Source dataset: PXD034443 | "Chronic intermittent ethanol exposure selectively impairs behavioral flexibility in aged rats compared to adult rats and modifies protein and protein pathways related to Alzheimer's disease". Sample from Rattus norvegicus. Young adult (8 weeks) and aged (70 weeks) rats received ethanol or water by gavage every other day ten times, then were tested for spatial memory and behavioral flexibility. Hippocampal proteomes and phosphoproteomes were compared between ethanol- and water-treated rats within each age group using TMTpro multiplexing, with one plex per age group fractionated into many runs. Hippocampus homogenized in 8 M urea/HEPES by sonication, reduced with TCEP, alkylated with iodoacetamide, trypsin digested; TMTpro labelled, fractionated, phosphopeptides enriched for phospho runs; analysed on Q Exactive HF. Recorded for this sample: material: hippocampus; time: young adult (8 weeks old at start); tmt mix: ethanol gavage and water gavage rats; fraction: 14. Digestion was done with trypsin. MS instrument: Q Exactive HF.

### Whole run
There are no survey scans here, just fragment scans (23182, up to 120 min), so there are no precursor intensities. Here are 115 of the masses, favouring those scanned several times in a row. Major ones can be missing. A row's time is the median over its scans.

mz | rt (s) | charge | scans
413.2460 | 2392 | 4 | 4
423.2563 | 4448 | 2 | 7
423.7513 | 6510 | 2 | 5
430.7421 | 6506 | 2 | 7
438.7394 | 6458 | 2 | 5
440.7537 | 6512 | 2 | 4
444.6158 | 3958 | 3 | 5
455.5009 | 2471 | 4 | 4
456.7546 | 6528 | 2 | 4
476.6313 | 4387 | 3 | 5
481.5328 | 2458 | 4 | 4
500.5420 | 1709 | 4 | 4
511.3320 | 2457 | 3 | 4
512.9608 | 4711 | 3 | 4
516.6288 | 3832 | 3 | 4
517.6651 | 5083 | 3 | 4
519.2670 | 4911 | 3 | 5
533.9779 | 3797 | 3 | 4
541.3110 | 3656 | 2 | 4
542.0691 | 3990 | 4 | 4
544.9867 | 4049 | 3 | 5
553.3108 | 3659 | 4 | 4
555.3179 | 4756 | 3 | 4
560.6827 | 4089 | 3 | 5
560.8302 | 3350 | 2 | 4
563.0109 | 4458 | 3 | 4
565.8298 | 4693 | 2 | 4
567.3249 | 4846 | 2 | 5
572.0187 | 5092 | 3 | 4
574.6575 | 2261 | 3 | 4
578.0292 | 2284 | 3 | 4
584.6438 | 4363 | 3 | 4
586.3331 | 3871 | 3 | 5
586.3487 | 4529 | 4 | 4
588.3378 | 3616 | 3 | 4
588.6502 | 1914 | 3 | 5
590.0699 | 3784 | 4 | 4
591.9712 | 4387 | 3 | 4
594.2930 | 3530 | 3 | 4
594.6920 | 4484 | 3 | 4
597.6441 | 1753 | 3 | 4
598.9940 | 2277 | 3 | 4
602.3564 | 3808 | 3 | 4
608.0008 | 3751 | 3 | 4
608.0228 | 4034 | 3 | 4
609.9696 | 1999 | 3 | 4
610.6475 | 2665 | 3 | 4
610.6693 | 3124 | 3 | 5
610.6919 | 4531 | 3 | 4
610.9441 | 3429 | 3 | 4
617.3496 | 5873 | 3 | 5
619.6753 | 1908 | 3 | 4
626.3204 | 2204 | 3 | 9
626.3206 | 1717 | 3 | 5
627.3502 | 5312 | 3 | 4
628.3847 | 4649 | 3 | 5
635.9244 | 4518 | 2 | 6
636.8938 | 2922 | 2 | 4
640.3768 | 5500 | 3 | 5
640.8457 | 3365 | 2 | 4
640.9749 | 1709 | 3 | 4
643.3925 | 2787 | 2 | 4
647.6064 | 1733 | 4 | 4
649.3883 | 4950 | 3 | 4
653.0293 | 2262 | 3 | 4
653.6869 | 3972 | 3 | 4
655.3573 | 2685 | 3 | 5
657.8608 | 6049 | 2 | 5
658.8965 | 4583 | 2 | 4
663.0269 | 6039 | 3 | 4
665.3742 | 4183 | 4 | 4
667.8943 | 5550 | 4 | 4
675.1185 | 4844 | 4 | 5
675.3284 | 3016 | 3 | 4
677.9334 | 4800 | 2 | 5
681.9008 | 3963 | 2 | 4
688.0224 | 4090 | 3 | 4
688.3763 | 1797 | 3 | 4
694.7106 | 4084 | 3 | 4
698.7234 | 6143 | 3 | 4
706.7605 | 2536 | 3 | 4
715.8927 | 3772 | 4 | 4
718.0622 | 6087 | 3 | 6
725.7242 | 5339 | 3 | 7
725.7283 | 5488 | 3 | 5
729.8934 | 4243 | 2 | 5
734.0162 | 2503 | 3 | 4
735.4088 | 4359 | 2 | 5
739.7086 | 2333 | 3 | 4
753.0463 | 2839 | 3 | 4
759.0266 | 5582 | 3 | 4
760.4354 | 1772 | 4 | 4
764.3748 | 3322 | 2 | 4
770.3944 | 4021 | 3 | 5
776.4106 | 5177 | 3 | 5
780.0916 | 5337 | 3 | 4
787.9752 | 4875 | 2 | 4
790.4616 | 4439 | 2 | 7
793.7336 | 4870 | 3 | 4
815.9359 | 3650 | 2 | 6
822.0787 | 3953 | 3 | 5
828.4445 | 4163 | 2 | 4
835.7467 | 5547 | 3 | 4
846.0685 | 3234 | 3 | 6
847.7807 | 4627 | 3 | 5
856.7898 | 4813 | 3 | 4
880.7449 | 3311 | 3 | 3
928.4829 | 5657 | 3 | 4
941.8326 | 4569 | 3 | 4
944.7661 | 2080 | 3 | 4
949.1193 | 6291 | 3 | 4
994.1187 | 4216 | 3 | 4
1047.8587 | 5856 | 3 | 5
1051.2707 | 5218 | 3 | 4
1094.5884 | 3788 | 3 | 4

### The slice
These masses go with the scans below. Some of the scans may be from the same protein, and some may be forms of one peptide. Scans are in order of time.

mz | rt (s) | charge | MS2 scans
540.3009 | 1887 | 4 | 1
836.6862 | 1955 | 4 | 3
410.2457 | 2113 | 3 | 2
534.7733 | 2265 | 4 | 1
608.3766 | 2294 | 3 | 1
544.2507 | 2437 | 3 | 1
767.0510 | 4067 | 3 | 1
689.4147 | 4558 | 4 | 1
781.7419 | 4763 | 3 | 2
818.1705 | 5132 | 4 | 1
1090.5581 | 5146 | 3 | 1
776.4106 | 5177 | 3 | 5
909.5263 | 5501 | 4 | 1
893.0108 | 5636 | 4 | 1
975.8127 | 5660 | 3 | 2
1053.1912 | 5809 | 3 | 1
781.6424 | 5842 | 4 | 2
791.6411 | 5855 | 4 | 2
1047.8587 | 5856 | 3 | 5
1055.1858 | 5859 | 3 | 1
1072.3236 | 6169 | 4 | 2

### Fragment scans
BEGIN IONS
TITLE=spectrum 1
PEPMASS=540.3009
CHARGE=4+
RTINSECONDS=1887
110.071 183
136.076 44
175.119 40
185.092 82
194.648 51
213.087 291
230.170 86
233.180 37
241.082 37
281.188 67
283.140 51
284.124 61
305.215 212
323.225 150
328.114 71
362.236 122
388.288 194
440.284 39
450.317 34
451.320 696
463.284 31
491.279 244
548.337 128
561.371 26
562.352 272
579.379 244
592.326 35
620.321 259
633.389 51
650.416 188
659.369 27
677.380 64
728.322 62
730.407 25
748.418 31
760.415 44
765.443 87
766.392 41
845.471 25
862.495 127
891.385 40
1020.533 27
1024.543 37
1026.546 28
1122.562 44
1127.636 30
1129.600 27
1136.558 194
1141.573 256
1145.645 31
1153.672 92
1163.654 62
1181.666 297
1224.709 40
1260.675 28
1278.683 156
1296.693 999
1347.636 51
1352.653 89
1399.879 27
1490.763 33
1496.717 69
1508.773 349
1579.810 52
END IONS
Best hit: (tmtpro)-GEEEK(tmtpro)DPDAQK(tmtpro) (very strong)
From: Complexin-2 (Cplx2, P84087)
Fragment ions: 451.320 (y1) | 579.379 (y2) | 650.416 (y3) | 765.443 (y4) | 862.495 (y5) | 362.236 (b1) | 491.279 (b2) | 620.321 (b3) | 1181.666 (b5) | 1296.693 (b6) | 1508.773 (b8) | 1579.810 (b9) | 561.371 (y2-H2O) | 562.352 (y2-NH3) | 633.389 (y3-NH3) | 748.418 (y4-NH3) | 845.471 (y5-NH3) | 1163.654 (b5-H2O) | 1278.683 (b6-H2O) | 1490.763 (b8-H2O) | 463.284 (a2) | 592.326 (a3) | 1153.672 (a5) | 185.092 (internal DP-CO) | 213.087 (internal DP) | 284.124 (internal PDA) | 328.114 (internal DPD) | 548.337 (internal K(tmtpro)D) | 659.369 (internal EK(tmtpro)D-H2O) | 677.380 (internal EK(tmtpro)D) | 760.415 (internal K(tmtpro)DPD) | 305.215 (whole tag)

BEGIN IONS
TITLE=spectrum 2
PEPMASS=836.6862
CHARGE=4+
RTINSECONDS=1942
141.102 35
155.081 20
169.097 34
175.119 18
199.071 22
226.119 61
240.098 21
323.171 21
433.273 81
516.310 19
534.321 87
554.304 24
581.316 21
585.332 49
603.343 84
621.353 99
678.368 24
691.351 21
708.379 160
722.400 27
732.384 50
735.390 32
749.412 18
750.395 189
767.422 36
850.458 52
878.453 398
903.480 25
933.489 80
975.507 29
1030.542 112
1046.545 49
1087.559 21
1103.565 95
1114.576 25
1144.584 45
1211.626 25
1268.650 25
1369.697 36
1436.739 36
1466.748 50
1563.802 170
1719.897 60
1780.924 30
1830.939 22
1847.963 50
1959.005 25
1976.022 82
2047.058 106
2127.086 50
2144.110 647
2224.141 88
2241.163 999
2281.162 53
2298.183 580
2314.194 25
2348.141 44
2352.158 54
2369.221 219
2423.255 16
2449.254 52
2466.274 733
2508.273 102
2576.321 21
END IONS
Best hit: (tmtpro)-QTSQ(deam)QPAGPPAQQRPPPQGGPPQPGPGPQR (strong); else (tmtpro)-QTSQQ(deam)PAGPPAQQRPPPQGGPPQPGPGPQR (very weak)
From: Synapsin-1 (Syn1, P09951)
Fragment ions, taking the likeliest candidate: 175.119 (y1) | 554.304 (y5) | 708.379 (y7) | 933.489 (y9) | 1030.542 (y10) | 1087.559 (y11) | 1144.584 (y12) | 1369.697 (y14) | 1466.748 (y15) | 1563.802 (y16) | 1719.897 (y17) | 1847.963 (y18) | 1976.022 (y19) | 2047.058 (y20) | 2144.110 (y21) | 2241.163 (y22) | 2298.183 (y23) | 2369.221 (y24) | 2466.274 (y25) | 433.273 (b1) | 534.321 (b2) | 621.353 (b3) | 750.395 (b4) | 878.453 (b5) | 975.507 (b6) | 1046.545 (b7) | 1103.565 (b8) | 1780.924 (b14) | 2314.194 (b20) | 2508.273 (b22) | 691.351 (y7-NH3) | 1830.939 (y18-NH3) | 1959.005 (y19-NH3) | 2127.086 (y21-NH3) | 2224.141 (y22-NH3) | 2281.162 (y23-NH3) | 2449.254 (y25-NH3) | 516.310 (b2-H2O) | 603.343 (b3-H2O) | 732.384 (b4-H2O) | 722.400 (a4) | 850.458 (a5) | 141.102 (internal PA-CO) | 155.081 (internal GP) | 169.097 (internal PA) | 226.119 (internal QP) | 323.171 (internal PPQ) | 581.316 (internal PAQQR) | 678.368 (internal PPAQQR)

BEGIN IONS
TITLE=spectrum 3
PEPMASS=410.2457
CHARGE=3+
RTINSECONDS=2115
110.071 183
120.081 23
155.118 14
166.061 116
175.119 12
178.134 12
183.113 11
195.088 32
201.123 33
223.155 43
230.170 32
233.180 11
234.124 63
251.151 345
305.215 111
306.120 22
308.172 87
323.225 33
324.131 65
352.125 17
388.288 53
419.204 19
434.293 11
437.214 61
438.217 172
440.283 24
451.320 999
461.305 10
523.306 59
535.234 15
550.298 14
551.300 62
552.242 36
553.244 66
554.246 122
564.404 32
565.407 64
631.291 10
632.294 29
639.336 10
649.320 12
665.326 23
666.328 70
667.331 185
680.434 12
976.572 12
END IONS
Best hit: IHGEIDIK(tmtpro) (very strong)
From: Synapsin-1 (Syn1, P09951)
Fragment ions: 451.320 (y1) | 564.404 (y2) | 251.151 (b2) | 308.172 (b3) | 437.214 (b4) | 550.298 (b5) | 665.326 (b6) | 434.293 (y1-NH3) | 419.204 (b4-H2O) | 223.155 (a2) | 195.088 (internal HG) | 306.120 (internal HGE-H2O) | 324.131 (internal HGE) | 110.071 (imm. H) | 305.215 (whole tag)

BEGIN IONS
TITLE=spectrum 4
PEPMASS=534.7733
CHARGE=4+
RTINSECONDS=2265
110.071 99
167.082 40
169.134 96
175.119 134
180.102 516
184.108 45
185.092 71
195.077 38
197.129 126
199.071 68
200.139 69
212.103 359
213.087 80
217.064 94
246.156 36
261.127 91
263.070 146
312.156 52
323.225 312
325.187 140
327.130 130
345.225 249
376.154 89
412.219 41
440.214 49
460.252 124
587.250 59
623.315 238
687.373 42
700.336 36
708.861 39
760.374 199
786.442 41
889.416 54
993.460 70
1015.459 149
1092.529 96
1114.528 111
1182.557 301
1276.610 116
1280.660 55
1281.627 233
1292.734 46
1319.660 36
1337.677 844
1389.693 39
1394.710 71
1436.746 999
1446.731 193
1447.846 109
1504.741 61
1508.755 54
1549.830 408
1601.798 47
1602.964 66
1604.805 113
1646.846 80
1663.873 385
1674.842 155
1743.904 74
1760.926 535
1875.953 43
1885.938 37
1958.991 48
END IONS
Best hit: (tmtpro)-IM(ox)DPNIVGSEHYDVAR (strong)
From: ATP synthase F(1) complex catalytic subunit beta, mitochondrial (Atp5f1b, P10719)
Fragment ions: 175.119 (y1) | 246.156 (y2) | 345.225 (y3) | 460.252 (y4) | 623.315 (y5) | 760.374 (y6) | 889.416 (y7) | 1015.459 (y9-H2O) | 1114.528 (y10-H2O) | 110.071 (imm. H)

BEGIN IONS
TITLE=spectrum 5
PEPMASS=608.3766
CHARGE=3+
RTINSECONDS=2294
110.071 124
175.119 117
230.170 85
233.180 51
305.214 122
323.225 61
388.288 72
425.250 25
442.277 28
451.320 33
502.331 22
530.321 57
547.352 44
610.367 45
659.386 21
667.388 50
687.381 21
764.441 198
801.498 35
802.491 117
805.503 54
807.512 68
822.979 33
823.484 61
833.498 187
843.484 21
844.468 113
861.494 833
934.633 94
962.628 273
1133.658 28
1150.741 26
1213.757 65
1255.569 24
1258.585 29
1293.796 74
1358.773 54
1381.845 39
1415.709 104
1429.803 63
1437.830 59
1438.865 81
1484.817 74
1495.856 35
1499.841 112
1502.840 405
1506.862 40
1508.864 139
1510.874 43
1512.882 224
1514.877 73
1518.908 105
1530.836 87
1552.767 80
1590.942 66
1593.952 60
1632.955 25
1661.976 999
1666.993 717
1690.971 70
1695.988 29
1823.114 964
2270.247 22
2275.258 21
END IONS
Best hit: (tmtpro)-PQK(tmtpro)PPGPAGPIR (very strong)
From: Synapsin-1 (Syn1, P09951)
Fragment ions: 175.119 (y1) | 442.277 (y4) | 610.367 (y6) | 667.388 (y7) | 764.441 (y8) | 861.494 (y9) | 1293.796 (y10) | 530.321 (b2) | 962.628 (b3) | 1213.757 (b6) | 1381.845 (b8) | 1438.865 (b9) | 425.250 (y4-NH3) | 844.468 (y9-NH3) | 502.331 (a2) | 934.633 (a3) | 1823.114 (prec) | 305.214 (whole tag)

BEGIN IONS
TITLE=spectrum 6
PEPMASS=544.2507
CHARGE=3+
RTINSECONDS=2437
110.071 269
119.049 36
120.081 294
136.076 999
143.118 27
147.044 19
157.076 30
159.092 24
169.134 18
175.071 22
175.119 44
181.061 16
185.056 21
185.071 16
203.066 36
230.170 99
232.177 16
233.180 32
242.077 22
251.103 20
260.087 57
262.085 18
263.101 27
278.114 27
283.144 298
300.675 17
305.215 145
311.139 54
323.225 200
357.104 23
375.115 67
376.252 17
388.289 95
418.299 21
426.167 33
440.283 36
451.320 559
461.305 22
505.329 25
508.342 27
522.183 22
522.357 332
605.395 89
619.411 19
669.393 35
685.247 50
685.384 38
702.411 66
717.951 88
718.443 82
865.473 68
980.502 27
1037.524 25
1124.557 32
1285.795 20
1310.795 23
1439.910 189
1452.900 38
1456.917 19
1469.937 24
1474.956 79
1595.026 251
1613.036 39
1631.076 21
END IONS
Best hit: YFDSGDYNM(ox)AK(tmtpro) (very strong)
From: Alpha-endosulfine (Ensa, P60841) (or a close relative)
Fragment ions: 451.320 (y1) | 522.357 (y2) | 669.393 (y3) | 311.139 (b2) | 426.167 (b3) | 685.247 (b6) | 505.329 (y2-NH3) | 605.395 (y3-CH4SO) | 283.144 (a2) | 175.071 (internal DS-CO) | 185.056 (internal DS-H2O) | 203.066 (internal DS) | 242.077 (internal DSG-H2O) | 260.087 (internal DSG) | 262.085 (internal NM(ox)) | 263.101 (internal FD) | 278.114 (internal YN) | 375.115 (internal DSGD) | 120.081 (imm. F) | 136.076 (imm. Y) | 305.215 (whole tag)

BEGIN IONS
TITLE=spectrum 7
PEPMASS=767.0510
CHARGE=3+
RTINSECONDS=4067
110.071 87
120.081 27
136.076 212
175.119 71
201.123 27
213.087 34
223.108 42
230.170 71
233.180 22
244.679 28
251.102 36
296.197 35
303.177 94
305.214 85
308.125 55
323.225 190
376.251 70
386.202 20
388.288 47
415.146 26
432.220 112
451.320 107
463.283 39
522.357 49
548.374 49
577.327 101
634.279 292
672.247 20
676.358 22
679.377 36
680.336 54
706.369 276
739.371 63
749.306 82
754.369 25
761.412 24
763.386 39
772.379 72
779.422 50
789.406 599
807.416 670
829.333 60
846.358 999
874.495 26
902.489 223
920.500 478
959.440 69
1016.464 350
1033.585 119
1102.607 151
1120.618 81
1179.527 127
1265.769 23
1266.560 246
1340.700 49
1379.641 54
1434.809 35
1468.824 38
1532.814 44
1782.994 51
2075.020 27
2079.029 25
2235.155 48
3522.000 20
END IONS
Best hit: (tmtpro)-ASNETLISYGIPDSDEQR (very strong)
From: Uncharacterized protein (Spata33, A6IZW5)
Fragment ions: 175.119 (y1) | 303.177 (y2) | 432.220 (y3) | 634.279 (y5) | 749.306 (y6) | 846.358 (y7) | 959.440 (y8) | 1016.464 (y9) | 1179.527 (y10) | 1266.560 (y11) | 1379.641 (y12) | 376.251 (b1) | 463.283 (b2) | 577.327 (b3) | 706.369 (b4) | 807.416 (b5) | 920.500 (b6) | 1033.585 (b7) | 1120.618 (b8) | 1340.700 (b10) | 829.333 (y7-NH3) | 789.406 (b5-H2O) | 902.489 (b6-H2O) | 1102.607 (b8-H2O) | 1532.814 (b12-H2O) | 779.422 (a5) | 201.123 (internal IS) | 213.087 (internal PD) | 223.108 (internal SY-CO) | 251.102 (internal SY) | 308.125 (internal SYG) | 415.146 (internal PDSD) | 672.247 (internal PDSDEQ) | 136.076 (imm. Y) | 305.214 (whole tag)

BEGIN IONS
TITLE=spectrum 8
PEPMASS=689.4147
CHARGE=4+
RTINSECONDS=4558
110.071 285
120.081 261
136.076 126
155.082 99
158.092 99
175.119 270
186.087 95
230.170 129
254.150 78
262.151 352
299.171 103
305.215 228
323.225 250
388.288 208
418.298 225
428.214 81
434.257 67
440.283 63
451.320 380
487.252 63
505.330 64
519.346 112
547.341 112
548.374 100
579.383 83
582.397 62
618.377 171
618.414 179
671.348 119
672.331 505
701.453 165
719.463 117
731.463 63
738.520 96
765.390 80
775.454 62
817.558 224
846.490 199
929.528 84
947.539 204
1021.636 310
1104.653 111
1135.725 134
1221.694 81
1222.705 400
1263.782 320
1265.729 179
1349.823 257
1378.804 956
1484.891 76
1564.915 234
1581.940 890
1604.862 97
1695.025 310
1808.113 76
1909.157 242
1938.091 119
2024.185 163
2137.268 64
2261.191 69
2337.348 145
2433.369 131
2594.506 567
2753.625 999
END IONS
Best hit: (tmtpro)-LEALDTILPPTRPTDK(tmtpro)PLR (very strong)
From: Elongation factor 1-alpha 2 (Eef1a2, P62632)
Fragment ions: 175.119 (y1) | 817.558 (y4) | 1484.891 (y10) | 1581.940 (y11) | 1695.025 (y12) | 1808.113 (y13) | 1909.157 (y14) | 2024.185 (y15) | 2137.268 (y16) | 1104.653 (y17(2+)) | 2337.348 (y18) | 418.298 (b1) | 547.341 (b2) | 618.377 (b3) | 731.463 (b4) | 846.490 (b5) | 947.539 (b6) | 1938.091 (b15) | 158.092 (y1-NH3) | 1564.915 (y11-NH3) | 929.528 (b6-H2O) | 519.346 (a2) | 305.215 (whole tag)

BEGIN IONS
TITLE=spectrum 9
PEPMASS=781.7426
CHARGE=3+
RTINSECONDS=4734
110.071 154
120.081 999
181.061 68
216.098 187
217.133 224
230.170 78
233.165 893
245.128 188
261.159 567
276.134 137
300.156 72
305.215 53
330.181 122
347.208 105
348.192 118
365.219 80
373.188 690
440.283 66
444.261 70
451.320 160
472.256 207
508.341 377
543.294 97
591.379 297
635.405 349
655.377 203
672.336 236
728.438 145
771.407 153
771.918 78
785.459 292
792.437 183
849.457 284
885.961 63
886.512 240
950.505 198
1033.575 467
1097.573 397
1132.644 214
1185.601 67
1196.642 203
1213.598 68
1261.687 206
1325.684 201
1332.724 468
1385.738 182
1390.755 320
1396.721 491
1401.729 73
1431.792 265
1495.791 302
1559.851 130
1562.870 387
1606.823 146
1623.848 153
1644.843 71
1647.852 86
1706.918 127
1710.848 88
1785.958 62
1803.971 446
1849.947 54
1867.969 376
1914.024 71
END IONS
Best hit: FLSQPFQVAEVFTGHM(ox)GK(tmtpro) (very strong)
From: ATP synthase F(1) complex catalytic subunit beta, mitochondrial (Atp5f1b, P10719)
Fragment ions: 451.320 (y1) | 508.341 (y2) | 655.377 (y3) | 792.437 (y4) | 849.457 (y5) | 950.505 (y6) | 1097.573 (y7) | 1196.642 (y8) | 1325.684 (y9) | 1396.721 (y10) | 1495.791 (y11) | 1623.848 (y12) | 885.961 (y13(2+)) | 1867.969 (y14) | 261.159 (b2) | 348.192 (b3) | 591.379 (y3-CH4SO) | 728.438 (y4-CH4SO) | 785.459 (y5-CH4SO) | 886.512 (y6-CH4SO) | 1033.575 (y7-CH4SO) | 1132.644 (y8-CH4SO) | 1261.687 (y9-CH4SO) | 1332.724 (y10-CH4SO) | 1431.792 (y11-CH4SO) | 1559.851 (y12-CH4SO) | 1606.823 (y12-NH3) | 1706.918 (y13-CH4SO) | 1803.971 (y14-CH4SO) | 1849.947 (y14-H2O) | 330.181 (b3-H2O) | 233.165 (a2) | 216.098 (internal SQ) | 217.133 (internal PF-CO) | 245.128 (internal PF) | 276.134 (internal FQ) | 300.156 (internal VAE) | 373.188 (internal QPF) | 472.256 (internal PFQV) | 543.294 (internal PFQVA) | 672.336 (internal PFQVAE) | 110.071 (imm. H) | 120.081 (imm. F) | 305.215 (whole tag)

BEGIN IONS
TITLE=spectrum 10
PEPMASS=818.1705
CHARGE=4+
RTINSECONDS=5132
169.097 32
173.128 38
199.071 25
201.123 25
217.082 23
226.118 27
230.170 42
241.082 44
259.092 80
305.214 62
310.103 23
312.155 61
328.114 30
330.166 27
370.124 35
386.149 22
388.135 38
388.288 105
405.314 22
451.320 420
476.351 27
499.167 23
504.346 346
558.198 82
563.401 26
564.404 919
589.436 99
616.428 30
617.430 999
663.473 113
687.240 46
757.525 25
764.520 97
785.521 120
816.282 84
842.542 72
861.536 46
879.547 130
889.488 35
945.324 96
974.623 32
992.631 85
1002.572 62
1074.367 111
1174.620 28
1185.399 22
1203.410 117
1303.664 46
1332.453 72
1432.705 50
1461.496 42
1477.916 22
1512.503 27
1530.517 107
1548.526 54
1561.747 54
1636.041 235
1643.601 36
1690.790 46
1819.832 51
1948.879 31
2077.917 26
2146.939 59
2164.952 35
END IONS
Best hit: K(tmtpro)AIPAGC(cam)GDEEEEEEESILDTVLK(tmtpro) (very strong)
From: Complexin-2 (Cplx2, P84087)
Fragment ions: 451.320 (y1) | 564.404 (y2) | 663.473 (y3) | 764.520 (y4) | 879.547 (y5) | 992.631 (y6) | 504.346 (b2) | 617.430 (b3) | 785.521 (b5) | 842.542 (b6) | 1002.572 (b7) | 1174.620 (b9) | 1303.664 (b10) | 1432.705 (b11) | 1561.747 (b12) | 1690.790 (b13) | 1819.832 (b14) | 1948.879 (b15) | 2077.917 (b16) | 2164.952 (b17) | 861.536 (y5-H2O) | 974.623 (y6-H2O) | 2146.939 (b17-H2O) | 405.314 (a1) | 476.351 (a2) | 589.436 (a3) | 757.525 (a5) | 169.097 (internal PA) | 173.128 (internal SI-CO) | 199.071 (internal ES-H2O) | 201.123 (internal SI) | 217.082 (internal ES) | 226.118 (internal PAG) | 241.082 (internal EE-H2O) | 259.092 (internal EE) | 312.155 (internal ESI-H2O) | 330.166 (internal ESI) | 370.124 (internal EEE-H2O) | 386.149 (internal PAGC(cam)) | 388.135 (internal EEE) | 558.198 (internal PAGC(cam)GD) | 305.214 (whole tag)

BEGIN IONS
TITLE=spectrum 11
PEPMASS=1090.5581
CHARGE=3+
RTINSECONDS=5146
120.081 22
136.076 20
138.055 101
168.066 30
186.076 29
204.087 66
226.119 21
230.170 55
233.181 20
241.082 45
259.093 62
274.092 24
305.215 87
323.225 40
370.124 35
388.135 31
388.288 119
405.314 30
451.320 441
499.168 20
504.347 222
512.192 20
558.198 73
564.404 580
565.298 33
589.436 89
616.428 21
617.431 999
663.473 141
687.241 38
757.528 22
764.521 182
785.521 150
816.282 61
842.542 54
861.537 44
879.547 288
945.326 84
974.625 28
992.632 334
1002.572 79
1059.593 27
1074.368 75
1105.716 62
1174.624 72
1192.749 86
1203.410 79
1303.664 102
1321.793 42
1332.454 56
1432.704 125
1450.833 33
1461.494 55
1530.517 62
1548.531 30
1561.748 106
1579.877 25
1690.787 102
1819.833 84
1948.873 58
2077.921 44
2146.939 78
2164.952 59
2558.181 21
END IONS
The same neutral mass as scan 10, in a different charge state and at about the same time. The peaks in common include that scan's b16, b17, y1, y2, y3, y4, y5 and y6.
Best hit: K(tmtpro)AIPAGC(cam)GDEEEEEEESILDTVLK(tmtpro) (very strong)
From: Complexin-2 (Cplx2, P84087)
Fragment ions: 451.320 (y1) | 564.404 (y2) | 663.473 (y3) | 764.521 (y4) | 879.547 (y5) | 992.632 (y6) | 1105.716 (y7) | 1192.749 (y8) | 1321.793 (y9) | 1450.833 (y10) | 1579.877 (y11) | 504.347 (b2) | 617.431 (b3) | 785.521 (b5) | 842.542 (b6) | 1002.572 (b7) | 1059.593 (b8) | 1174.624 (b9) | 1303.664 (b10) | 1432.704 (b11) | 1561.748 (b12) | 1690.787 (b13) | 1819.833 (b14) | 1948.873 (b15) | 2077.921 (b16) | 2164.952 (b17) | 861.537 (y5-H2O) | 974.625 (y6-H2O) | 2146.939 (b17-H2O) | 405.314 (a1) | 589.436 (a3) | 757.528 (a5) | 226.119 (internal PAG) | 241.082 (internal EE-H2O) | 259.093 (internal EE) | 370.124 (internal EEE-H2O) | 388.135 (internal EEE) | 558.198 (internal PAGC(cam)GD) | 305.215 (whole tag)

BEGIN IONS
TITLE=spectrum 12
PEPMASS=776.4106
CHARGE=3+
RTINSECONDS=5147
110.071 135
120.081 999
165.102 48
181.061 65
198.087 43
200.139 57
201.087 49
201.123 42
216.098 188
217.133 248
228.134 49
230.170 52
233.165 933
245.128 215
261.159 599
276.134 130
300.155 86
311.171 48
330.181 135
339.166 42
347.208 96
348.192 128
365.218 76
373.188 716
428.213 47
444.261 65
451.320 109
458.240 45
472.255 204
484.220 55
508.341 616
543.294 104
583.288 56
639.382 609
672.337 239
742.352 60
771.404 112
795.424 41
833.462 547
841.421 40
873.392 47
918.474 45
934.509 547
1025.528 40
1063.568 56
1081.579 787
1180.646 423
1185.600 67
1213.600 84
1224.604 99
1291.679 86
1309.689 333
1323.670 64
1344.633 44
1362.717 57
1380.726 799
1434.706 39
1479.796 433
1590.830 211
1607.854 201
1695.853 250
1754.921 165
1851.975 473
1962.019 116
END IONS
Against scan 9, this peptide measures about 16.00 Da lighter. The peaks in common include scan 9's b2, b3, y1 and y2. Shifted by that mass: scan 9's y3 to 639.382, y5 to 833.462, y6 to 934.509, y7 to 1081.579, y8 to 1180.646.
Best hit: FLSQPFQVAEVFTGHMGK(tmtpro) (very strong)
From: ATP synthase F(1) complex catalytic subunit beta, mitochondrial (Atp5f1b, P10719)
Fragment ions: 451.320 (y1) | 508.341 (y2) | 639.382 (y3) | 833.462 (y5) | 934.509 (y6) | 1081.579 (y7) | 1180.646 (y8) | 1309.689 (y9) | 1380.726 (y10) | 1479.796 (y11) | 1607.854 (y12) | 1754.921 (y13) | 1851.975 (y14) | 261.159 (b2) | 348.192 (b3) | 1063.568 (y7-H2O) | 1291.679 (y9-H2O) | 1362.717 (y10-H2O) | 1590.830 (y12-NH3) | 795.424 (y12-H2O(2+)) | 1962.019 (y15-H2O) | 1025.528 (y16-NH3(2+)) | 330.181 (b3-H2O) | 458.240 (b4-H2O) | 233.165 (a2) | 198.087 (internal SQ-H2O) | 200.139 (internal QV-CO) | 201.087 (internal AE) | 201.123 (internal LS) | 216.098 (internal SQ) | 217.133 (internal PF-CO) | 228.134 (internal QV) | 245.128 (internal PF) | 276.134 (internal FQ) | 300.155 (internal VAE) | 373.188 (internal QPF) | 428.213 (internal QVAE) | 472.255 (internal PFQV) | 543.294 (internal PFQVA) | 672.337 (internal PFQVAE) | 110.071 (imm. H) | 120.081 (imm. F)

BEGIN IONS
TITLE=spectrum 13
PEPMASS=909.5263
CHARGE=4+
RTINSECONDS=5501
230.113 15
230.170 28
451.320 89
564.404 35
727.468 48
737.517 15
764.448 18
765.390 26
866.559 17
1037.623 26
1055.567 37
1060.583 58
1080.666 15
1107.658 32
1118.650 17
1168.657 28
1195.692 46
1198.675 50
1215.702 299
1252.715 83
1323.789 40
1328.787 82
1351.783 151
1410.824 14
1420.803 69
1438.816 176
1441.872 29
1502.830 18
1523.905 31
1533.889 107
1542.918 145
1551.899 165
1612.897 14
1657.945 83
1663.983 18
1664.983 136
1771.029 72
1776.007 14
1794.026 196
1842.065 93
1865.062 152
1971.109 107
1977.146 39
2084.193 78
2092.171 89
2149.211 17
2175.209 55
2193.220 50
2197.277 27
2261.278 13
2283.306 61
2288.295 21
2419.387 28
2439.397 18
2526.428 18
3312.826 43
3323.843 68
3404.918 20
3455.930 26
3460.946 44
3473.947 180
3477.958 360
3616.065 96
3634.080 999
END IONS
Best hit: (tmtpro)-K(tmtpro)EGNASGVSLLEALDTILPPTRPTDK(tmtpro) (very strong)
From: Elongation factor 1-alpha 2 (Eef1a2, P62632)
Fragment ions: 451.320 (y1) | 764.448 (y4) | 1118.650 (y7) | 1215.702 (y8) | 1328.787 (y9) | 1441.872 (y10) | 1542.918 (y11) | 1657.945 (y12) | 1771.029 (y13) | 1842.065 (y14) | 1971.109 (y15) | 2084.193 (y16) | 2197.277 (y17) | 737.517 (b1) | 866.559 (b2) | 1037.623 (b4) | 1195.692 (b6) | 1252.715 (b7) | 1351.783 (b8) | 1438.816 (b9) | 1551.899 (b10) | 1664.983 (b11) | 1794.026 (b12) | 1865.062 (b13) | 1198.675 (y8-NH3) | 1420.803 (b9-H2O) | 1533.889 (b10-H2O) | 1776.007 (b12-H2O) | 1323.789 (a8) | 1410.824 (a9) | 1523.905 (a10)

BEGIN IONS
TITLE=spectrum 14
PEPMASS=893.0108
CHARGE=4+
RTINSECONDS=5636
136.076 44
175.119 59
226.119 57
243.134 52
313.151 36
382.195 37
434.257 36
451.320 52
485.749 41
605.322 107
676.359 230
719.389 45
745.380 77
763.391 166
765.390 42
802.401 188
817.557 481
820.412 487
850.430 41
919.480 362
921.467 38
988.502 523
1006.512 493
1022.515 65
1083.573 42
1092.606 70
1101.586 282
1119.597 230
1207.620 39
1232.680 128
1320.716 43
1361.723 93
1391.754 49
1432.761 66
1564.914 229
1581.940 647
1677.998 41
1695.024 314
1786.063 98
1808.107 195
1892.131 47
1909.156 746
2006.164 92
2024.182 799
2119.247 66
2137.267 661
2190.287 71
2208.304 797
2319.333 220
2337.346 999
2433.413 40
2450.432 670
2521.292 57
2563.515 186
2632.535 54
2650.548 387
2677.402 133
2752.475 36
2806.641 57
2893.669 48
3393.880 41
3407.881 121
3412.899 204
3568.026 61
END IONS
Compared with scan 8, the neutral mass is about 814.38 Da heavier. Recurring here: that scan's y4, y11, y12, y13, y14, y15, y16 and y18. Moved by the same mass: scan 8's b1 to 1232.680 (b10 here), b2 to 1361.723 (b11 here), b3 to 1432.761 (b12 here), b15 to 2752.475 (b24 here).
Best hit: (tmtpro)-EGNASGVSLLEALDTILPPTRPTDK(tmtpro)PLR (very strong)
From: Elongation factor 1-alpha 2 (Eef1a2, P62632)
Fragment ions: 175.119 (y1) | 817.557 (y4) | 1581.940 (y11) | 1695.024 (y12) | 1808.107 (y13) | 1909.156 (y14) | 2024.182 (y15) | 2137.267 (y16) | 2208.304 (y17) | 2337.346 (y18) | 2450.432 (y19) | 2563.515 (y20) | 2650.548 (y21) | 2806.641 (y23) | 2893.669 (y24) | 434.257 (b1) | 605.322 (b3) | 676.359 (b4) | 763.391 (b5) | 820.412 (b6) | 919.480 (b7) | 1006.512 (b8) | 1119.597 (b9) | 1232.680 (b10) | 1361.723 (b11) | 1432.761 (b12) | 2752.475 (b24) | 1564.914 (y11-NH3) | 1677.998 (y12-NH3) | 1892.131 (y14-NH3) | 2006.164 (y15-H2O) | 2119.247 (y16-H2O) | 2190.287 (y17-H2O) | 2319.333 (y18-H2O) | 2433.413 (y19-NH3) | 2632.535 (y21-H2O) | 745.380 (b5-H2O) | 802.401 (b6-H2O) | 988.502 (b8-H2O) | 1101.586 (b9-H2O) | 243.134 (internal LE)

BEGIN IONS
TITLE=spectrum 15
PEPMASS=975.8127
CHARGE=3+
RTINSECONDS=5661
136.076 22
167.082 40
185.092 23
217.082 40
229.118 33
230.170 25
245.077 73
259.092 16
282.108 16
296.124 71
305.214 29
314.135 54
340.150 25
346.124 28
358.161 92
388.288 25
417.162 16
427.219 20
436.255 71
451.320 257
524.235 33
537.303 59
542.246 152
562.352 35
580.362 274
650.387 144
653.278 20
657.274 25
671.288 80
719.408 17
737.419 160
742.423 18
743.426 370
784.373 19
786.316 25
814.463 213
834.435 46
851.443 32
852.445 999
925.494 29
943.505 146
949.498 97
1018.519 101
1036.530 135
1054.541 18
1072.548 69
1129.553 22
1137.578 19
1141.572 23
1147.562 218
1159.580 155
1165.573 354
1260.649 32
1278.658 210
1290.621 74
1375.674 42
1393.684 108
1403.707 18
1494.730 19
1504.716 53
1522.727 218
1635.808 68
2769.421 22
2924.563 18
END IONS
Best hit: (tmtpro)-MTLSDPSELDELMSEEAYEK(tmtpro) (very strong)
From: Glycine cleavage system H protein, mitochondrial (Gcsh, Q5I0P2)
Fragment ions: 451.320 (y1) | 580.362 (y2) | 743.426 (y3) | 814.463 (y4) | 943.505 (y5) | 1072.548 (y6) | 1159.580 (y7) | 1290.621 (y8) | 1403.707 (y9) | 436.255 (b1) | 537.303 (b2) | 650.387 (b3) | 737.419 (b4) | 852.445 (b5) | 949.498 (b6) | 1036.530 (b7) | 1165.573 (b8) | 1278.658 (b9) | 1393.684 (b10) | 1522.727 (b11) | 1635.808 (b12) | 562.352 (y2-H2O) | 925.494 (y5-H2O) | 1054.541 (y6-H2O) | 1141.572 (y7-H2O) | 719.408 (b4-H2O) | 834.435 (b5-H2O) | 1018.519 (b7-H2O) | 1147.562 (b8-H2O) | 1260.649 (b9-H2O) | 1375.674 (b10-H2O) | 1504.716 (b11-H2O) | 1137.578 (a8) | 1494.730 (a11) | 167.082 (internal PS-H2O) | 185.092 (internal PS) | 217.082 (internal SE) | 229.118 (internal LD) | 245.077 (internal DE) | 259.092 (internal EE) | 296.124 (internal PSE-H2O) | 314.135 (internal PSE) | 340.150 (internal ELD-H2O) | 346.124 (internal SEE) | 358.161 (internal ELD) | 417.162 (internal SEEA) | 427.219 (internal PSEL) | 542.246 (internal PSELD) | 671.288 (internal PSELDE) | 136.076 (imm. Y) | 305.214 (whole tag)

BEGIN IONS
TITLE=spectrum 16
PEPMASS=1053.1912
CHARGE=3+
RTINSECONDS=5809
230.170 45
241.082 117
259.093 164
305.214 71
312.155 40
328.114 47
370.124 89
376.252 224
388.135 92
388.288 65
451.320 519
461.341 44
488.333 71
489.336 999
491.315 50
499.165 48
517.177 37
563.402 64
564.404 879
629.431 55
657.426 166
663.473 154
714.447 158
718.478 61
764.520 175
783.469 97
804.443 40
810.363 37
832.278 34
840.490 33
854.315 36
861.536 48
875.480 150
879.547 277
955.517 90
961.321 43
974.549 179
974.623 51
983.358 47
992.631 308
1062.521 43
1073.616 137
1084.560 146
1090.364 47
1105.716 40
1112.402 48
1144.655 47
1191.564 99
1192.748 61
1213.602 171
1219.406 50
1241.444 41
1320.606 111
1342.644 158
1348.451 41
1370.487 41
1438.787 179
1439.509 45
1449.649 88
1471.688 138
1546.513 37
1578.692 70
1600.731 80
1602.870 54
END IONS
Best hit: no confident match

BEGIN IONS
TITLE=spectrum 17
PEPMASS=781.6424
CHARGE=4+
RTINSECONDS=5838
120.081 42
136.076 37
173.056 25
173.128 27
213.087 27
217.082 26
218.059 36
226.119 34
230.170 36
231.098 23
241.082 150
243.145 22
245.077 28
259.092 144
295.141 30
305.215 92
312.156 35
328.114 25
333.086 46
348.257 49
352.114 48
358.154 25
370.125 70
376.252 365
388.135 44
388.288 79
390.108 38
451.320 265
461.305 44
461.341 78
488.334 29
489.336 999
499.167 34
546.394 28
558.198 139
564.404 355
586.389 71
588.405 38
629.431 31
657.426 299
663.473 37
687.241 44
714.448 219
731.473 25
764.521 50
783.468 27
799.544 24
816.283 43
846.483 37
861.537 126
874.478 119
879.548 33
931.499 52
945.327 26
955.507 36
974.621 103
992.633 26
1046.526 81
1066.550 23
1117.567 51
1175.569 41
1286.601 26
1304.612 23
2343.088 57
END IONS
Best hit: (tmtpro)-AIPAGC(cam)GDEEEEEEES(-h2o)ILDTVLK(tmtpro) (very weak); else (tmtpro)-AIPAGC(cam)GDEEE(-h2o)EEEESILDTVLK(tmtpro) (very weak); else (tmtpro)-AIPAGC(cam)GDEEEE(-h2o)EEESILDTVLK(tmtpro) (very weak); else (tmtpro)-AIPAGC(cam)GDEEEEE(-h2o)EESILDTVLK(tmtpro) (very weak)
From: Complexin-2 (Cplx2, P84087), if the peptide is right
Fragment ions, taking the likeliest candidate: 451.320 (y1) | 564.404 (y2) | 663.473 (y3) | 764.521 (y4) | 879.548 (y5) | 992.633 (y6) | 376.252 (b1) | 489.336 (b2) | 586.389 (b3) | 657.426 (b4) | 714.448 (b5) | 874.478 (b6) | 931.499 (b7) | 1046.526 (b8) | 1175.569 (b9) | 1304.612 (b10) | 546.394 (y2-H2O) | 861.537 (y5-H2O) | 974.621 (y6-H2O) | 1286.601 (b10-H2O) | 348.257 (a1) | 461.341 (a2) | 629.431 (a4) | 846.483 (a6) | 173.056 (internal GD) | 217.082 (internal DT) | 218.059 (internal GC(cam)) | 226.119 (internal PAG) | 231.098 (internal EE-CO) | 241.082 (internal EE-H2O) | 245.077 (internal DE) | 259.092 (internal EE) | 312.156 (internal ES(-h2o)I) | 328.114 (internal EES(-h2o)) | 333.086 (internal C(cam)GD) | 370.125 (internal EEE-H2O) | 388.135 (internal EEE) | 390.108 (internal GC(cam)GD) | 558.198 (internal PAGC(cam)GD) | 305.215 (whole tag)

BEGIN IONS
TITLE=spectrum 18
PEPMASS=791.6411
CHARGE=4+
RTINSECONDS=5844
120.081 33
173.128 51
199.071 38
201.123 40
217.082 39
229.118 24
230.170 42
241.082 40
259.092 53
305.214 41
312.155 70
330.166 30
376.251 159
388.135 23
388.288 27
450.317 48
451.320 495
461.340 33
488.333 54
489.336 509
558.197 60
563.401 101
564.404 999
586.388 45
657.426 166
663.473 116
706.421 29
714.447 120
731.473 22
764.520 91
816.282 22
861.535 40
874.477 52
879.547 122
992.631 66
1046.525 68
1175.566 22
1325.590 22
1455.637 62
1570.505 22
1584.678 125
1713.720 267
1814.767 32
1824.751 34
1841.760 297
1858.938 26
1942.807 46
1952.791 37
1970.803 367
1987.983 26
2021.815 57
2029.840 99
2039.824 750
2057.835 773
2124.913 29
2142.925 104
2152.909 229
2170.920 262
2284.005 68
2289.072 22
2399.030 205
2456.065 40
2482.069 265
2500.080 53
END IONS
Compared with scan 11, this peptide measures about 106.12 Da lighter. Recurring here: that scan's y1, y2, y3, y4, y5 and y6. Shifted by that mass: that scan's b12 to 1455.637 (b11 here), b13 to 1584.678 (b12 here), b14 to 1713.720 (b13 here).
Best hit: (tmtpro)-AIPAGC(cam)GDEEEEEEESILDTVLK(tmtpro) + a sodium ion in place of a proton (+21.982 Da) (site open) (strong)
From: Complexin-2 (Cplx2, P84087)
Fragment ions: 451.320 (y1) | 564.404 (y2) | 663.473 (y3) | 764.520 (y4) | 879.547 (y5) | 992.631 (y6) | 376.251 (b1) | 489.336 (b2) | 586.388 (b3) | 657.426 (b4) | 714.447 (b5) | 874.477 (b6) | 1046.525 (b8) | 1175.566 (b9) | 1455.637 (b11) | 1584.678 (b12) | 1713.720 (b13) | 861.535 (y5-H2O) | 1824.751 (b14-H2O) | 461.340 (a2) | 173.128 (internal SI-CO) | 199.071 (internal ES-H2O) | 201.123 (internal SI) | 217.082 (internal ES) | 229.118 (internal LD) | 241.082 (internal EE-H2O) | 259.092 (internal EE) | 312.155 (internal ESI-H2O) | 330.166 (internal ESI) | 388.135 (internal EEE) | 558.197 (internal PAGC(cam)GD) | 305.214 (whole tag)

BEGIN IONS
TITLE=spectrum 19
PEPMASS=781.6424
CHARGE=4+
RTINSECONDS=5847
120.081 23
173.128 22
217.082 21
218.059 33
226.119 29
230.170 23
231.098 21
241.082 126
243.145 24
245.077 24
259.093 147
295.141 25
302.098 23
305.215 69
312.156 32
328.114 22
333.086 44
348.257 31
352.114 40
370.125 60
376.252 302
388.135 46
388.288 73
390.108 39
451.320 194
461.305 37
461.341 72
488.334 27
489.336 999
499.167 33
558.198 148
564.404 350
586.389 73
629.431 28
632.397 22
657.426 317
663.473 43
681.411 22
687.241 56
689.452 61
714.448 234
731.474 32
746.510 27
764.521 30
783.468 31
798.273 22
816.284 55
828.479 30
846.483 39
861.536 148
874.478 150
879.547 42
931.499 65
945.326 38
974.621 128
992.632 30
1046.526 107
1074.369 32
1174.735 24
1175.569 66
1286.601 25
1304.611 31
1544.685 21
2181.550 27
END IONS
Best hit: (tmtpro)-AIPAGC(cam)GDEEEEEEES(-h2o)ILDTVLK(tmtpro) (very weak); else (tmtpro)-AIPAGC(cam)GDEEE(-h2o)EEEESILDTVLK(tmtpro) (very weak); else (tmtpro)-AIPAGC(cam)GDEEEE(-h2o)EEESILDTVLK(tmtpro) (very weak); else (tmtpro)-AIPAGC(cam)GDEEEEEEESILD(-h2o)TVLK(tmtpro) (very weak)
From: Complexin-2 (Cplx2, P84087), if the peptide is right
Fragment ions, taking the likeliest candidate: 451.320 (y1) | 564.404 (y2) | 663.473 (y3) | 764.521 (y4) | 879.547 (y5) | 992.632 (y6) | 1174.735 (y8) | 376.252 (b1) | 489.336 (b2) | 586.389 (b3) | 657.426 (b4) | 714.448 (b5) | 874.478 (b6) | 931.499 (b7) | 1046.526 (b8) | 1175.569 (b9) | 1304.611 (b10) | 746.510 (y4-H2O) | 861.536 (y5-H2O) | 974.621 (y6-H2O) | 1286.601 (b10-H2O) | 1544.685 (b12-H2O) | 348.257 (a1) | 461.341 (a2) | 629.431 (a4) | 846.483 (a6) | 217.082 (internal DT) | 218.059 (internal GC(cam)) | 226.119 (internal PAG) | 231.098 (internal EE-CO) | 241.082 (internal EE-H2O) | 245.077 (internal DE) | 259.093 (internal EE) | 302.098 (internal GDE) | 312.156 (internal ES(-h2o)I) | 328.114 (internal EES(-h2o)) | 333.086 (internal C(cam)GD) | 370.125 (internal EEE-H2O) | 388.135 (internal EEE) | 390.108 (internal GC(cam)GD) | 558.198 (internal PAGC(cam)GD) | 305.215 (whole tag)

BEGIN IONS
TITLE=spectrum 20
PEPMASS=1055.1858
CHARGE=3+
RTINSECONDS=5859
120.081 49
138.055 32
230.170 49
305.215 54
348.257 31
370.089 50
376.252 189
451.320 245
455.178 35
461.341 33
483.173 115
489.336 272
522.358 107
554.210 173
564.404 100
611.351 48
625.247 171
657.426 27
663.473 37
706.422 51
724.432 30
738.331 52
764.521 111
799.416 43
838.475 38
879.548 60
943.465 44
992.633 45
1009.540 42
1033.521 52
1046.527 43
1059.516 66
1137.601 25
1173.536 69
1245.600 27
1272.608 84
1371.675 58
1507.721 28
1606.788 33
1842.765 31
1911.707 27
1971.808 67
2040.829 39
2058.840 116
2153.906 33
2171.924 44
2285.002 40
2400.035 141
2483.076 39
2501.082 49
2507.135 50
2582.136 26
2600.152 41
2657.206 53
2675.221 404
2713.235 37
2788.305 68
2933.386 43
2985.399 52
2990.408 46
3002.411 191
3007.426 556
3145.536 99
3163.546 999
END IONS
The same neutral mass as scan 18, at another charge and at about the same time. A modification may sit on another residue here, which would move the fragments between the two sites. Shared peaks include that scan's b4, b8, y1, y2, y3, y4, y5 and y6.
Best hit: (tmtpro)-AIPAGC(cam)GDEEEEEEESILDTVLK(tmtpro) with a sodium ion in place of a proton (+21.982 Da); the site is not settled (strong)
From: Complexin-2 (Cplx2, P84087)
Fragment ions: 451.320 (y1) | 564.404 (y2) | 663.473 (y3) | 764.521 (y4) | 879.548 (y5) | 992.633 (y6) | 1059.516 (y15(2+)) | 2507.135 (y19) | 2675.221 (y21) | 2788.305 (y22) | 376.252 (b1) | 489.336 (b2) | 657.426 (b4) | 1046.527 (b8) | 1842.765 (b14) | 1971.808 (b15) | 2058.840 (b16) | 2171.924 (b17) | 2285.002 (b18) | 2400.035 (b19) | 2501.082 (b20) | 2600.152 (b21) | 2713.235 (b22) | 2657.206 (y21-H2O) | 2040.829 (b16-H2O) | 2153.906 (b17-H2O) | 2483.076 (b20-H2O) | 2582.136 (b21-H2O) | 348.257 (a1) | 461.341 (a2) | 3163.546 (prec) | 305.215 (whole tag)

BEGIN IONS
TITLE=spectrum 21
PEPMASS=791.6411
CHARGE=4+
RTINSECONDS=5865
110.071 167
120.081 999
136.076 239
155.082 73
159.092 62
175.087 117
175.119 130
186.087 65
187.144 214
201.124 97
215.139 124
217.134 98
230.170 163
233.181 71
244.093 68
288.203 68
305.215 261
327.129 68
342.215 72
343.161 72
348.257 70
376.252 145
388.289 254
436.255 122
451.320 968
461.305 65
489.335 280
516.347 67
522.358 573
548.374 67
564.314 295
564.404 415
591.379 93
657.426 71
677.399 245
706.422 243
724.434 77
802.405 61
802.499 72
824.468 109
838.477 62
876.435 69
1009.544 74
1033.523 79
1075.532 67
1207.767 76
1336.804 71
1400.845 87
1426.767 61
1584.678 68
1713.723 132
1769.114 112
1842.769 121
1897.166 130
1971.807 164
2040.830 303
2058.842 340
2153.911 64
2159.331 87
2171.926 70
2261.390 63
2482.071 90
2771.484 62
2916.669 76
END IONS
Same precursor as scan 18 and at about the same time. A modification may sit on another residue here, which would move the fragments between the two sites. Shared peaks include scan 18's b1, b2, b4, b12, b13, y1 and y2.
Best hit: (tmtpro)-AIPAGC(cam)GDEEEEEEESILDTVLK(tmtpro) with a sodium ion in place of a proton (+21.982 Da); the site is not settled (strong)
From: Complexin-2 (Cplx2, P84087)
Fragment ions: 451.320 (y1) | 564.404 (y2) | 376.252 (b1) | 489.335 (b2) | 657.426 (b4) | 1584.678 (b12) | 1713.723 (b13) | 1842.769 (b14) | 1971.807 (b15) | 2058.842 (b16) | 2171.926 (b17) | 2040.830 (b16-H2O) | 2153.911 (b17-H2O) | 348.257 (a1) | 305.215 (whole tag)

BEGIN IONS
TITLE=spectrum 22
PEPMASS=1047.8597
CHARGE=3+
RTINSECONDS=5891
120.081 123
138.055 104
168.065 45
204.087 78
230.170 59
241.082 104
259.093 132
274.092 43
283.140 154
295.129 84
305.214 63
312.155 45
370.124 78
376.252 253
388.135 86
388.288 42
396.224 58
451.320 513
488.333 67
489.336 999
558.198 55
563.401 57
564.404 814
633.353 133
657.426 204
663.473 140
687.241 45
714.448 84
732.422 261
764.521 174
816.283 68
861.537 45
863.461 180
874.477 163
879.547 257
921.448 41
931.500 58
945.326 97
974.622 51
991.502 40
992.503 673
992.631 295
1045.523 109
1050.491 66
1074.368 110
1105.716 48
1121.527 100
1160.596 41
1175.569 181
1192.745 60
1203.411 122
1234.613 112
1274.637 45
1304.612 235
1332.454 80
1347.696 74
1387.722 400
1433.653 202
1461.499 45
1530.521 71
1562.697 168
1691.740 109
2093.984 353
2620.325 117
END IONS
Against scan 18, the neutral mass is about 21.98 Da lighter. Shared peaks include that scan's b6, b9, y1, y2, y3, y4, y5 and y6. Moved by the same mass: that scan's b11 to 1433.653, b12 to 1562.697, b13 to 1691.740.
Best hit: (tmtpro)-AIPAGC(cam)GDEEEEEEESILDTVLK(tmtpro) (very strong)
From: Complexin-2 (Cplx2, P84087)
Fragment ions: 451.320 (y1) | 564.404 (y2) | 663.473 (y3) | 764.521 (y4) | 879.547 (y5) | 992.631 (y6) | 1105.716 (y7) | 1192.745 (y8) | 376.252 (b1) | 489.336 (b2) | 657.426 (b4) | 714.448 (b5) | 874.477 (b6) | 931.500 (b7) | 1175.569 (b9) | 1304.612 (b10) | 1433.653 (b11) | 1562.697 (b12) | 1691.740 (b13) | 861.537 (y5-H2O) | 974.622 (y6-H2O) | 241.082 (internal EE-H2O) | 259.093 (internal EE) | 370.124 (internal EEE-H2O) | 388.135 (internal EEE) | 558.198 (internal PAGC(cam)GD) | 305.214 (whole tag)

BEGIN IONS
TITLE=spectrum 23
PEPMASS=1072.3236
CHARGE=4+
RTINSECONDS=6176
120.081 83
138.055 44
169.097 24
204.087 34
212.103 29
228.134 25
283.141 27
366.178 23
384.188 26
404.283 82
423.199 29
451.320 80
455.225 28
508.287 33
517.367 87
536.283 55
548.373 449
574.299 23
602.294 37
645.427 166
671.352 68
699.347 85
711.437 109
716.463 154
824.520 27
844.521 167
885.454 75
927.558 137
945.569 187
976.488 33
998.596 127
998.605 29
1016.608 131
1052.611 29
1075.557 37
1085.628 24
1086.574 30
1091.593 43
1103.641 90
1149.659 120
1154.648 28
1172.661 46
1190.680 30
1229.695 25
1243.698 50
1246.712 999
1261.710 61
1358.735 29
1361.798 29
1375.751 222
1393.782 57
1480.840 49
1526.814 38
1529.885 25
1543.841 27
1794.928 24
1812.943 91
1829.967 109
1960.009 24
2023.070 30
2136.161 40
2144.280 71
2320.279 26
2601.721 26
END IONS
Best hit: (tmtpro)-VIQAQTASSANPASQAFFLNVVDSAAFPPGGNLYPK(tmtpro) (very strong)
From: Syntenin-1 (Sdcbp, Q9JI92)
Fragment ions: 451.320 (y1) | 548.373 (y2) | 711.437 (y3) | 824.520 (y4) | 1052.611 (y7) | 1149.659 (y8) | 1246.712 (y9) | 1393.782 (y10) | 404.283 (b1) | 517.367 (b2) | 645.427 (b3) | 716.463 (b4) | 844.521 (b5) | 945.569 (b6) | 1016.608 (b7) | 1103.641 (b8) | 1190.680 (b9) | 1261.710 (b10) | 1375.751 (b11) | 1543.841 (b13) | 1829.967 (b16) | 1229.695 (y9-NH3) | 927.558 (b6-H2O) | 998.596 (b7-H2O) | 1085.628 (b8-H2O) | 1172.661 (b9-H2O) | 1243.698 (b10-H2O) | 1358.735 (b11-NH3) | 1526.814 (b13-NH3) | 1812.943 (b16-NH3) | 1960.009 (b17-NH3) | 169.097 (internal PA) | 212.103 (internal NP) | 228.134 (internal LN) | 283.141 (internal ANP) | 366.178 (internal AFF) | 384.188 (internal PASQ) | 423.199 (internal PPGGN) | 455.225 (internal PASQA) | 536.283 (internal PPGGNL) | 602.294 (internal PASQAF) | 120.081 (imm. F)

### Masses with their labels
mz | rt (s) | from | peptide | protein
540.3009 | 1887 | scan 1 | (tmtpro)-GEEEK(tmtpro)DPDAQK(tmtpro) | Cplx2
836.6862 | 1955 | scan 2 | (tmtpro)-QTSQ(deam)QPAGPPAQQRPPPQGGPPQPGPGPQR (site uncertain) | Syn1
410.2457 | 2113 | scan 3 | IHGEIDIK(tmtpro) | Syn1
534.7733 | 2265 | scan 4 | (tmtpro)-IM(ox)DPNIVGSEHYDVAR | Atp5f1b
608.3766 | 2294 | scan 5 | (tmtpro)-PQK(tmtpro)PPGPAGPIR | Syn1
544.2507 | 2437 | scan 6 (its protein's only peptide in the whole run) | YFDSGDYNM(ox)AK(tmtpro) | Ensa (or a close relative) (rests on one peptide)
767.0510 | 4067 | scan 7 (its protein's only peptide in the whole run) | (tmtpro)-ASNETLISYGIPDSDEQR | Spata33 (rests on one peptide)
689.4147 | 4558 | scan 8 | (tmtpro)-LEALDTILPPTRPTDK(tmtpro)PLR | Eef1a2
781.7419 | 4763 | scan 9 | FLSQPFQVAEVFTGHM(ox)GK(tmtpro) | Atp5f1b
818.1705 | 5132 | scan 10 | K(tmtpro)AIPAGC(cam)GDEEEEEEESILDTVLK(tmtpro) | Cplx2
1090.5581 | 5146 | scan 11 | K(tmtpro)AIPAGC(cam)GDEEEEEEESILDTVLK(tmtpro) | Cplx2
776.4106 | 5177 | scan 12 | FLSQPFQVAEVFTGHMGK(tmtpro) | Atp5f1b
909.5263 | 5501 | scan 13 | (tmtpro)-K(tmtpro)EGNASGVSLLEALDTILPPTRPTDK(tmtpro) | Eef1a2
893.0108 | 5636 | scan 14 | (tmtpro)-EGNASGVSLLEALDTILPPTRPTDK(tmtpro)PLR | Eef1a2
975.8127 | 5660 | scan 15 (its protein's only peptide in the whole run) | (tmtpro)-MTLSDPSELDELMSEEAYEK(tmtpro) | Gcsh (rests on one peptide)
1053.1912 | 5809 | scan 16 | no label | -
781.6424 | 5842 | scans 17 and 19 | (tmtpro)-AIPAGC(cam)GDEEEEEEES(-h2o)ILDTVLK(tmtpro) (only a guess) | Cplx2, if the peptide is right
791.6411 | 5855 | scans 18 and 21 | (tmtpro)-AIPAGC(cam)GDEEEEEEESILDTVLK(tmtpro) + a sodium ion in place of a proton (+21.982 Da) (site open) | Cplx2
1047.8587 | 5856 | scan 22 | (tmtpro)-AIPAGC(cam)GDEEEEEEESILDTVLK(tmtpro) | Cplx2
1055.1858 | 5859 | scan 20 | (tmtpro)-AIPAGC(cam)GDEEEEEEESILDTVLK(tmtpro), carrying a sodium ion in place of a proton (+21.982 Da) at an undetermined site | Cplx2
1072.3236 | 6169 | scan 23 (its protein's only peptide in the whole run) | (tmtpro)-VIQAQTASSANPASQAFFLNVVDSAAFPPGGNLYPK(tmtpro) | Sdcbp (rests on one peptide)

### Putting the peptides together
- Scans 1, 10, 11, 18, 20, 21 and 22: 3 peptides of Complexin-2 (Cplx2, P84087). These scans cover residues 22-32 and 99-122 of its 134 residues. Scans 17 and 19 may belong here too.
- Scans 2, 3 and 5: 3 peptides of Synapsin-1 (Syn1, P09951). These scans cover residues 135-142, 445-474 and 589-600 of its 704 residues.
- Scans 4, 9 and 12: 2 peptides of ATP synthase F(1) complex catalytic subunit beta, mitochondrial (Atp5f1b, P10719). These scans cover residues 407-422 and 463-480 of its 529 residues.
- Scans 8, 13 and 14: 3 peptides of Elongation factor 1-alpha 2 (Eef1a2, P62632). These scans cover residues 219-247 of its 463 residues.